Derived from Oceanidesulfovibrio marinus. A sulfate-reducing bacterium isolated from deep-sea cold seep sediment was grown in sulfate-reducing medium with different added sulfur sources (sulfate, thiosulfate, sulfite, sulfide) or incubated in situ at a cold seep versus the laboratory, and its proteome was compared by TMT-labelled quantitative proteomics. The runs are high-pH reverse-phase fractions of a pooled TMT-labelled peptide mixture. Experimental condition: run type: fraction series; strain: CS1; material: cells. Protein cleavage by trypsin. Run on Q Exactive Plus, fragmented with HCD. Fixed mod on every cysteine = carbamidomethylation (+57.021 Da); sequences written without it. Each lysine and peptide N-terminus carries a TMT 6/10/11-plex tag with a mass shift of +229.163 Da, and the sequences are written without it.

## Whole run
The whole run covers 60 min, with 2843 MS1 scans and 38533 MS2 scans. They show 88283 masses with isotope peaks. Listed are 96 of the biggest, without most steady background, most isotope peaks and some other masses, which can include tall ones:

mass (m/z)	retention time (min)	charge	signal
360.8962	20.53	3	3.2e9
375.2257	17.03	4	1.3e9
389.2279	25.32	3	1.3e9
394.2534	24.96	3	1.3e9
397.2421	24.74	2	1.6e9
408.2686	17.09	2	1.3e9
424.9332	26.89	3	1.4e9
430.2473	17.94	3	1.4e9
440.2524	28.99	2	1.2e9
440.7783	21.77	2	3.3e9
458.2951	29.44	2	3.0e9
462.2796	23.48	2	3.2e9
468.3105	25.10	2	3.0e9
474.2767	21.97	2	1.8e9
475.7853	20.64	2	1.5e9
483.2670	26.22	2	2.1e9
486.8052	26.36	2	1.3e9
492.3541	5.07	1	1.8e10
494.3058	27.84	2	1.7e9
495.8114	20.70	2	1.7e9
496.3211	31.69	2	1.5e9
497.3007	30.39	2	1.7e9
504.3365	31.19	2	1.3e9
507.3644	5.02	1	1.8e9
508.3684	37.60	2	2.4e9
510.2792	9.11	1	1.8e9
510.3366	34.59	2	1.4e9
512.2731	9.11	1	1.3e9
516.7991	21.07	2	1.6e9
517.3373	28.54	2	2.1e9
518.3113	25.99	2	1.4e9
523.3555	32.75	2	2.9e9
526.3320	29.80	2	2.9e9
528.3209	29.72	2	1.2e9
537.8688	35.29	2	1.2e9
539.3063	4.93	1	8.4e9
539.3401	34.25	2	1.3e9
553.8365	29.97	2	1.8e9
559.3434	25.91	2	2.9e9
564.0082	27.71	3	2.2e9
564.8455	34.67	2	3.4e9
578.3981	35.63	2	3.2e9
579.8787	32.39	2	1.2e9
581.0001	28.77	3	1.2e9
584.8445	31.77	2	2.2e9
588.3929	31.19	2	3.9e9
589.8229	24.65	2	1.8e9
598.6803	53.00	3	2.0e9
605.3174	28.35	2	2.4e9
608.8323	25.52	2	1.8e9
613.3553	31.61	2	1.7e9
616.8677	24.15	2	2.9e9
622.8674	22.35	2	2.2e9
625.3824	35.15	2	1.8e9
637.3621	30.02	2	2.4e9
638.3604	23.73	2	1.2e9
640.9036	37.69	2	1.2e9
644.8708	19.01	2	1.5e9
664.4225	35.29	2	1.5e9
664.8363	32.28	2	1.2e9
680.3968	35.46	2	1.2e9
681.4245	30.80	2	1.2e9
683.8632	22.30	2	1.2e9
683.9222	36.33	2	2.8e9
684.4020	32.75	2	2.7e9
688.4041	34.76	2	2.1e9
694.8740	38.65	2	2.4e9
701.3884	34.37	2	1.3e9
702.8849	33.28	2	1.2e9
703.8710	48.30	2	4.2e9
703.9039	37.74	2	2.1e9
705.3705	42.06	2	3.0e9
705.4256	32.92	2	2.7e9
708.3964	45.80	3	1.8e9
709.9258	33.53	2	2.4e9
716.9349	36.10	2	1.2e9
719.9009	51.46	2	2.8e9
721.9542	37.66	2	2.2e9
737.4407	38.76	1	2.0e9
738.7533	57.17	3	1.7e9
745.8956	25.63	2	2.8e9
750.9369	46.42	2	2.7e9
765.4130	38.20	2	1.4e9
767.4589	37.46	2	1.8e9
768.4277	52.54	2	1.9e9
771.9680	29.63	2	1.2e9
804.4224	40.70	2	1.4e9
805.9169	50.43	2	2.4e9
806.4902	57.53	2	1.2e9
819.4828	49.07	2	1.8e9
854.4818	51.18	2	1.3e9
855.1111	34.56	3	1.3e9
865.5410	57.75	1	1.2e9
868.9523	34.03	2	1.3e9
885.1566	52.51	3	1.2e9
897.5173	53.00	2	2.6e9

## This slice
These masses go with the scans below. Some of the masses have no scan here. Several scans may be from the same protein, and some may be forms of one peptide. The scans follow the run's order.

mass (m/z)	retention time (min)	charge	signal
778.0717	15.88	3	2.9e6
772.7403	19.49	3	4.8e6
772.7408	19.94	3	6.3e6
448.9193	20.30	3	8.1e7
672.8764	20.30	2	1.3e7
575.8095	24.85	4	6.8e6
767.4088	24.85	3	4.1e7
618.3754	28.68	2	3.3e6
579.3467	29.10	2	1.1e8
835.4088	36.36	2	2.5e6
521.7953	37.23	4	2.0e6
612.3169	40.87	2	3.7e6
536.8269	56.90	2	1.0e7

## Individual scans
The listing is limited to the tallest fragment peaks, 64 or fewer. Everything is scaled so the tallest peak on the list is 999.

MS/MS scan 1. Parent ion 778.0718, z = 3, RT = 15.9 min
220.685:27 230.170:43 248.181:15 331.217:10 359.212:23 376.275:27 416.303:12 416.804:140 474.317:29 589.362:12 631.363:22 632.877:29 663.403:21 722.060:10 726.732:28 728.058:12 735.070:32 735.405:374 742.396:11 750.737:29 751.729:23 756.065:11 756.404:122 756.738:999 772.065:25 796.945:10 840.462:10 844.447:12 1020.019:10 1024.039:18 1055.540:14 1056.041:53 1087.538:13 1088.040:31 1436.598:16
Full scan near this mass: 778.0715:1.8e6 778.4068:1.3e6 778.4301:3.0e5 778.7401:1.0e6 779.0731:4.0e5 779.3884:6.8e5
Peaks accounted for: intact tag = 230.170; a1 = 331.217; b1 = 359.212; y1 = 376.275; y3++ = 416.804; y4++ = 474.317; y6++ = 589.362; y7++ = 632.877; prec-CH4SO+++ = 756.738; prec-H2O+++ = 772.065; y10++ = 796.945; y11++ = 840.462; b11-CH4SO = 1436.598
Rank 1: EM[Oxidation]M[Oxidation]SQAESTEDVKK (strong)

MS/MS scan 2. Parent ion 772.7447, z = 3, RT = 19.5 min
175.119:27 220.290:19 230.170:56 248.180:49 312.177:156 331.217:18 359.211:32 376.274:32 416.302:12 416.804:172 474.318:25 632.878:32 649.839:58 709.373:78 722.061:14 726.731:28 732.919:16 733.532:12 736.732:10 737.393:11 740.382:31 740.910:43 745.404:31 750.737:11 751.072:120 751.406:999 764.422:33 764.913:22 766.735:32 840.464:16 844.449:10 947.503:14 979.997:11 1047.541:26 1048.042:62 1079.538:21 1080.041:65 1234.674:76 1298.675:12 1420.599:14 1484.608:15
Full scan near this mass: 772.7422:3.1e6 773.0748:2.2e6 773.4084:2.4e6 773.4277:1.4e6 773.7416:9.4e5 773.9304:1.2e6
Relative to scan 1, the neutral mass is about 15.98 Da lighter. The peaks in common include that scan's b1, y1, y3++, y4++, y7++ and y11++.
Peaks accounted for: intact tag = 230.170; a1 = 331.217; b1 = 359.211; y1 = 376.274; y3++ = 416.804; y4++ = 474.318; y7++ = 632.878; y9++ = 732.919; y2 = 733.532; prec-CH4SO+++ = 751.406; prec-H2O+++ = 766.735; y11++ = 840.464; b11-CH4SO = 1420.599; b11 = 1484.608
Rank 1: EMM[Oxidation]SQAESTEDVKK (weak); alternatively EM[Oxidation]MSQAESTEDVKK (weak)
Positional isomers that this scan does not fully resolve.

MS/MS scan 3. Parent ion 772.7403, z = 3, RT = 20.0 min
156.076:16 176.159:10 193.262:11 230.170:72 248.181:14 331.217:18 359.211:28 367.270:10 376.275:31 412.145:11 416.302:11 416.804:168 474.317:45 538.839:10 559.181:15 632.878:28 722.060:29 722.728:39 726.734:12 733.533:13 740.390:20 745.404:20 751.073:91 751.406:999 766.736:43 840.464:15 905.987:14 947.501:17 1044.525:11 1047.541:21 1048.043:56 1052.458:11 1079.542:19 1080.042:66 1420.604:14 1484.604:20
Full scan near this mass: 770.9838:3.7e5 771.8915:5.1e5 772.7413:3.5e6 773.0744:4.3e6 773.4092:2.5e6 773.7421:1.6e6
Compared with scan 1, this peptide measures about 15.99 Da lighter. Shared peaks include that scan's b1, y1, y3++, y4++, y7++ and y11++.
Peaks accounted for: intact tag = 230.170; a1 = 331.217; b1 = 359.211; y2++ = 367.270; y1 = 376.275; y3++ = 416.804; y4++ = 474.317; y5++ = 538.839; y7++ = 632.878; y2 = 733.533; prec-CH4SO+++ = 751.406; prec-H2O+++ = 766.736; y11++ = 840.464; y12++ = 905.987; b7 = 1052.458; b11-CH4SO = 1420.604; b11 = 1484.604
Rank 1: EM[Oxidation]MSQAESTEDVKK (moderate); alternatively EMM[Oxidation]SQAESTEDVKK (very weak)
Positional isomers that this scan does not fully resolve.

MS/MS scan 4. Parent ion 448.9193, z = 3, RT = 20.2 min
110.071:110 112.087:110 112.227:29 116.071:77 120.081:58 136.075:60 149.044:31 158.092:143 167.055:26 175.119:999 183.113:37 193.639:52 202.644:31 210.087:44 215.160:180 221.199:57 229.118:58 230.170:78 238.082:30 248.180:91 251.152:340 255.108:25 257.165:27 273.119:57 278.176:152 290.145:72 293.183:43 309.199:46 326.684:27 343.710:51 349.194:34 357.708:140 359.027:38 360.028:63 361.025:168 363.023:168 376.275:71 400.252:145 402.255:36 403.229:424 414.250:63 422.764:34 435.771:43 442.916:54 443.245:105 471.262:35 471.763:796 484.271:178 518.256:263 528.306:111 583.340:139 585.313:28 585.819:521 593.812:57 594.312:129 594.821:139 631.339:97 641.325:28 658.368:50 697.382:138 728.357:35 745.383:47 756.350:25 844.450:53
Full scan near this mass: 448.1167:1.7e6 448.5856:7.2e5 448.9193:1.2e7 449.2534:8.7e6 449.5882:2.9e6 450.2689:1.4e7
Peaks accounted for: imm. R-NH3 = 112.087; y1-NH3 = 158.092; y1 = 175.119; b1++ = 193.639; internal-LD = 229.118; intact tag = 230.170; b2++ = 251.152; y2-NH3 = 273.119; y2 = 290.145; b4-NH3++ = 349.194; b4++ = 357.708; y3 = 403.229; b5++ = 414.250; prec-H2O+++ = 442.916; prec-NH3+++ = 443.245; b6++ = 471.763; b2-NH3 = 484.271; y4 = 518.256; b7++ = 528.306; b3-NH3 = 583.340; b8++ = 585.819; y5 = 631.339; b4-NH3 = 697.382; y6-NH3 = 728.357; y6 = 745.383; y7 = 844.450
Rank 1: RDVNLDLDR (very strong)

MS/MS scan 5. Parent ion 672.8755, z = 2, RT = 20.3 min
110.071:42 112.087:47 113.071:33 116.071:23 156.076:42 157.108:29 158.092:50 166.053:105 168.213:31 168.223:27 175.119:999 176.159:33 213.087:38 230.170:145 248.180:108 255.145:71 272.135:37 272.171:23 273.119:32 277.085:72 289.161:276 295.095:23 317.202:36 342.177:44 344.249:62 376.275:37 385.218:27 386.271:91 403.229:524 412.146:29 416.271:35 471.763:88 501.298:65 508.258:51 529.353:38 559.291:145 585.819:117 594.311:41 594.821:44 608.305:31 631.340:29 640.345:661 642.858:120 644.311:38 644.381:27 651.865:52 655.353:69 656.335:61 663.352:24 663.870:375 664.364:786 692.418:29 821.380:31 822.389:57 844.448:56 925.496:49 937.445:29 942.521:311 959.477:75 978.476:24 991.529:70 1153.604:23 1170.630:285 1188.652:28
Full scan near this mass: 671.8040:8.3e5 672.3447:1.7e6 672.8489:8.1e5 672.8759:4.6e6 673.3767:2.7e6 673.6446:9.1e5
Same neutral mass as scan 4, at another charge and at about the same time. Recurring here: scan 4's b6++, b8++, y1, y3, y5 and y7.
Peaks accounted for: imm. R-NH3 = 112.087; y1-H2O = 157.108; y1-NH3 = 158.092; y1 = 175.119; intact tag = 230.170; y2-H2O = 272.135; y2-NH3 = 273.119; y3-H2O = 385.218; b1 = 386.271; y3 = 403.229; b6++ = 471.763; b2 = 501.298; b8++ = 585.819; y5 = 631.340; prec-H2O++ = 663.870; prec-NH3++ = 664.364; y7 = 844.448; b6-NH3 = 925.496; b6 = 942.521; y8 = 959.477; b8-NH3 = 1153.604; b8 = 1170.630
Rank 1: RDVNLDLDR (strong)

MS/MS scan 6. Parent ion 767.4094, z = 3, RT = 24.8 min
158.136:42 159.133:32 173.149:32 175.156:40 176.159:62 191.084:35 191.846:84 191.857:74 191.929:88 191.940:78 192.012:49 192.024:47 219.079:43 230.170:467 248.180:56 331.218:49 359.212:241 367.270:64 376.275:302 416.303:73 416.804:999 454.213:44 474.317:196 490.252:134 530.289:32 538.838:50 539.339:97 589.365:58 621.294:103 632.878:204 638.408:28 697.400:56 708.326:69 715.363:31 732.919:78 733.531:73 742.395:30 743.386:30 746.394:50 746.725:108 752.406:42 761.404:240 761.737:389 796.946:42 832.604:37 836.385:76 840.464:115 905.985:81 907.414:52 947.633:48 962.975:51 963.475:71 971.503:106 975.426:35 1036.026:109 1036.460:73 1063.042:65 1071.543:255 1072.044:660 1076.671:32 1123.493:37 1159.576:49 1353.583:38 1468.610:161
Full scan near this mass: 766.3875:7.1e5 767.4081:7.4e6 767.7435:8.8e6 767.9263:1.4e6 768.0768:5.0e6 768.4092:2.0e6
Against scan 1, the neutral mass is about 31.99 Da lighter. Shared peaks include scan 1's b1, y1, y3++, y4++, y6++, y7++, y10++ and y11++.
Peaks accounted for: internal-MS-CO = 191.084; internal-MS = 219.079; intact tag = 230.170; a1 = 331.218; b1 = 359.212; y2++ = 367.270; y1 = 376.275; y3++ = 416.804; y4++ = 474.317; b2 = 490.252; y5++ = 538.838; y6++ = 589.365; b3 = 621.294; y7++ = 632.878; y8++ = 697.400; b4 = 708.326; y9++ = 732.919; y2 = 733.531; prec-H2O+++ = 761.404; prec-NH3+++ = 761.737; y10++ = 796.946; y3 = 832.604; b5 = 836.385; y11++ = 840.464; y12++ = 905.985; b6 = 907.414; y4 = 947.633; b13++ = 962.975; b13++ 13C = 963.475; y13++ = 971.503; b7 = 1036.460; y5 = 1076.671; b8 = 1123.493; b10 = 1353.583; b11 = 1468.610
Rank 1: EMMSQAESTEDVKK (very strong)

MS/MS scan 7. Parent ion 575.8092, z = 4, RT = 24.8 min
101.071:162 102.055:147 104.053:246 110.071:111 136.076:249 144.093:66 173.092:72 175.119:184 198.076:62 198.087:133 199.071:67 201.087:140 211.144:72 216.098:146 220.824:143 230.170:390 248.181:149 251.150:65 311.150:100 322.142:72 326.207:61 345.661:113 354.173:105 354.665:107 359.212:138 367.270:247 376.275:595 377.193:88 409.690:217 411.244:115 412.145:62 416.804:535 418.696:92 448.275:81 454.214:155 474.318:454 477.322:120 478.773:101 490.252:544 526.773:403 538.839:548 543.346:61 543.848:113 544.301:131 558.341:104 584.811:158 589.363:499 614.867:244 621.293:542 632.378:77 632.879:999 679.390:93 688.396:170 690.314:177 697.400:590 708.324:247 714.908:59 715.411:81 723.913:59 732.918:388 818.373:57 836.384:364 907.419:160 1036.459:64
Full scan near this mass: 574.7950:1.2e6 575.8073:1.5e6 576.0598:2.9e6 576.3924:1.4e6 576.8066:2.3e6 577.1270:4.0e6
The same neutral mass as scan 6, in a different charge state and at about the same time. Shared peaks include that scan's y2++, y3++, y4++, y5++, y6++, y7++, y8++ and y9++.
Peaks accounted for: imm. Q = 101.071; imm. E = 102.055; imm. M = 104.053; internal-AE-CO = 173.092; internal-SQ-H2O = 198.087; internal-AE = 201.087; internal-SQ = 216.098; intact tag = 230.170; b1 = 359.212; y2++ = 367.270; y1 = 376.275; y3++ = 416.804; y4++ = 474.318; b2 = 490.252; y5++ = 538.839; y6++ = 589.363; b3 = 621.293; y7++ = 632.879; y8-H2O++ = 688.396; b4-H2O = 690.314; y8++ = 697.400; b4 = 708.324; y9-H2O++ = 723.913; y9++ = 732.918; b5-H2O = 818.373; b5 = 836.384; b6 = 907.419; b7 = 1036.459
Rank 1: EMMSQAESTEDVKK (very strong)

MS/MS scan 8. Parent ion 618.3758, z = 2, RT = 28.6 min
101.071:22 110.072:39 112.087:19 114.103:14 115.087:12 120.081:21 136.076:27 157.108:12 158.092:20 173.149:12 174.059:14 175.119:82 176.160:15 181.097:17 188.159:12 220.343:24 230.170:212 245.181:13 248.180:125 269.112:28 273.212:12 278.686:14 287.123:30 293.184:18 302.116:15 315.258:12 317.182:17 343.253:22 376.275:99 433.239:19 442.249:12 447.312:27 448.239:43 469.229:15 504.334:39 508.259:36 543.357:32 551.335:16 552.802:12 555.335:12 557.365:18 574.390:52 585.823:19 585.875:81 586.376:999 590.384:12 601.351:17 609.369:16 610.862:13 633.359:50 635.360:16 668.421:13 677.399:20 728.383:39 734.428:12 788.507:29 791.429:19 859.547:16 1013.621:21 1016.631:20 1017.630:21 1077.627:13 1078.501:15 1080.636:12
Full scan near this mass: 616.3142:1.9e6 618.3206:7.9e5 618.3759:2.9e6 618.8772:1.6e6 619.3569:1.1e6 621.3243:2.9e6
Peaks accounted for: intact tag = 230.170; y1 = 376.275; b2-CH4SO = 442.249; y2 = 447.312; y3 = 504.334; b3-CH4SO = 555.335; prec-CH4SO++ = 586.376; prec-H2O++ = 609.369; b4-CH4SO = 668.421; y6 = 859.547
Rank 1: M[Oxidation]ELLGAK (moderate); alternatively M[Oxidation]LELGAK (very weak)
The evidence is split between these peptides.

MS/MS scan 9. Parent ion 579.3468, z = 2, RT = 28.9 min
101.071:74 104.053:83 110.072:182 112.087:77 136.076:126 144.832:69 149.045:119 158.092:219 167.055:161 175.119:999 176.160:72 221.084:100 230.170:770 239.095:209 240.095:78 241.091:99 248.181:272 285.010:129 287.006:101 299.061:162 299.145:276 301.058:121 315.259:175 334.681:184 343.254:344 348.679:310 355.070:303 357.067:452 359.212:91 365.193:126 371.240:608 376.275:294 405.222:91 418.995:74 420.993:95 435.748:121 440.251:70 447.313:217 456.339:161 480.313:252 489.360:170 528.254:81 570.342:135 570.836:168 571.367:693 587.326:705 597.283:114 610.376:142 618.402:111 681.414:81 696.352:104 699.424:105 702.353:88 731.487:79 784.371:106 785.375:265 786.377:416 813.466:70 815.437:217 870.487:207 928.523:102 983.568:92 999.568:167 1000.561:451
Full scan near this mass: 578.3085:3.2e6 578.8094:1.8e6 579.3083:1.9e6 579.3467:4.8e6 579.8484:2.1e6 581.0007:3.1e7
Peaks accounted for: imm. Q = 101.071; imm. R-NH3 = 112.087; y1-NH3 = 158.092; y1 = 175.119; intact tag = 230.170; a1 = 315.259; b1 = 343.254; b2 = 456.339; prec-H2O++ = 570.342; prec-NH3++ = 570.836; b3 = 571.367; y5 = 587.326; b4-H2O = 681.414; b4 = 699.424; y6 = 702.353; b5 = 813.466; y7 = 815.437; b6 = 870.487; b7 = 983.568
Rank 1: LLDQNGLR (very strong)

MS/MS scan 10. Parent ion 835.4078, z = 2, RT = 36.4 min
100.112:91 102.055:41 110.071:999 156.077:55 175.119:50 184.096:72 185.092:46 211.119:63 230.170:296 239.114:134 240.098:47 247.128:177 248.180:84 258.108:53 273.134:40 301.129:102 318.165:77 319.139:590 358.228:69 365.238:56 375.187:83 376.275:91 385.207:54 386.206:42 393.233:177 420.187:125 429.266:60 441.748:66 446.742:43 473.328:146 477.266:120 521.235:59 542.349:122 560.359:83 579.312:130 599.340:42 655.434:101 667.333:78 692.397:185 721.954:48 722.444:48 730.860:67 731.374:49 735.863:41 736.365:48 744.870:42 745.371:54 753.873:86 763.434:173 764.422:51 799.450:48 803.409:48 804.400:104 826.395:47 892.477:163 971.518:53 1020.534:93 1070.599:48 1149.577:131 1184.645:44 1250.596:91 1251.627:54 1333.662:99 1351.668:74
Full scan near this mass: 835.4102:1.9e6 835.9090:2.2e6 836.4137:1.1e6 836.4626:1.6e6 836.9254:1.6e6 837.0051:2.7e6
Peaks accounted for: imm. E = 102.055; imm. H = 110.071; internal-TH-CO = 211.119; intact tag = 230.170; internal-TH = 239.114; internal-EQ-H2O = 240.098; internal-EQ = 258.108; y2-H2O = 301.129; y2 = 319.139; a1 = 365.238; b1 = 393.233; y3 = 420.187; y4 = 521.235; b2 = 579.312; b3 = 692.397; b10-H2O++ = 735.863; b10-H2O++ 13C = 736.365; b10++ = 744.870; b10++ 13C = 745.371; b4 = 763.434; prec-H2O++ = 826.395; b5 = 892.477; b6 = 1020.534; b7 = 1149.577; b9-H2O = 1333.662; b9 = 1351.668
Rank 1: YWIAEQETTHY (very strong)

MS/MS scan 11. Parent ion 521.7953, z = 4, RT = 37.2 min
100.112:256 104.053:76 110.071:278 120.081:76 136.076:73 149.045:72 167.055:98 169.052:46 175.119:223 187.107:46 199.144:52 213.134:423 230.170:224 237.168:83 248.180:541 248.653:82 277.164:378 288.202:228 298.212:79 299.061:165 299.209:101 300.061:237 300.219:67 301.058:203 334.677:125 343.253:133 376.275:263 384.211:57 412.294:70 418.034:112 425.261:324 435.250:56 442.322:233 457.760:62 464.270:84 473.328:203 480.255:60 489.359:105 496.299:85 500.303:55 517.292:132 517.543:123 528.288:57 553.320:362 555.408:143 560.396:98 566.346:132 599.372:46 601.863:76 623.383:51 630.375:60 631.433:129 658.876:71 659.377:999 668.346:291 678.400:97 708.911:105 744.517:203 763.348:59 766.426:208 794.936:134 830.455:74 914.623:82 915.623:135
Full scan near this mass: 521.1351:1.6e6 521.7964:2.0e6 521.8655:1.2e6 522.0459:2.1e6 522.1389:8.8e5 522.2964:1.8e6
Peaks accounted for: no ion series assigned
Rank 1: no confident match

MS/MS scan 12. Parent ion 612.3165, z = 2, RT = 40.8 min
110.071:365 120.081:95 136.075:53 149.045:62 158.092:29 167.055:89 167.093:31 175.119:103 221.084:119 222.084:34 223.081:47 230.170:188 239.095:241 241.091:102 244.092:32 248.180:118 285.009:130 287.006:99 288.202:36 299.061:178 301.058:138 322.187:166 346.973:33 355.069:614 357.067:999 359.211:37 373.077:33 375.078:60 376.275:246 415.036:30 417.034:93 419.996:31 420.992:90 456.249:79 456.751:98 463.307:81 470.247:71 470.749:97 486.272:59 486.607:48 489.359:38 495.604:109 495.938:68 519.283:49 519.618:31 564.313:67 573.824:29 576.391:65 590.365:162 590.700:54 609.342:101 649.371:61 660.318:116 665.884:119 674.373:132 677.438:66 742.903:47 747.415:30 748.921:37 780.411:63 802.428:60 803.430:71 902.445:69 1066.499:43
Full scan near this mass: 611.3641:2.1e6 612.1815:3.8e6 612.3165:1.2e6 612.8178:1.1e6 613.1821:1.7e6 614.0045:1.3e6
Peaks accounted for: imm. F = 120.081; y1-NH3 = 158.092; y1 = 175.119; intact tag = 230.170; y2 = 322.187; b1 = 359.211; y4 = 564.313; b3 = 660.318; b5 = 902.445
Rank 1: EWDIEFR (strong)

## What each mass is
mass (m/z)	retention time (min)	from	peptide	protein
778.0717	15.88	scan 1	EM[Oxidation]M[Oxidation]SQAESTEDVKK	Uncharacterized protein (A0A6P1ZDQ9)
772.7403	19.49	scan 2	EMM[Oxidation]SQAESTEDVKK (site uncertain)	Uncharacterized protein (A0A6P1ZDQ9)
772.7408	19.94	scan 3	EM[Oxidation]MSQAESTEDVKK (site uncertain)	Uncharacterized protein (A0A6P1ZDQ9)
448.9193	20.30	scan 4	RDVNLDLDR	Uncharacterized protein (A0A6P1ZDQ9)
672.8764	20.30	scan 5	RDVNLDLDR	Uncharacterized protein (A0A6P1ZDQ9)
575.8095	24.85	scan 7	EMMSQAESTEDVKK	Uncharacterized protein (A0A6P1ZDQ9)
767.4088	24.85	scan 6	EMMSQAESTEDVKK	Uncharacterized protein (A0A6P1ZDQ9)
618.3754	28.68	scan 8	M[Oxidation]ELLGAK (uncertain)	trpB, if the peptide is right
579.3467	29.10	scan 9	LLDQNGLR	Uncharacterized protein (A0A6P1ZDQ9)
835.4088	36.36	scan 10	YWIAEQETTHY	trpB
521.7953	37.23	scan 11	no label	-
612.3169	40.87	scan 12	EWDIEFR	Uncharacterized protein (A0A6P1ZDQ9)
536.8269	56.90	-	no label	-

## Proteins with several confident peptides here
- Scans 1, 2, 3, 4, 5, 6, 7, 9 and 12: 4 peptides of Uncharacterized protein (DQK91_17060, A0A6P1ZDQ9). These scans cover residues 20-33, 50-65 and 75-82 of its 127 residues.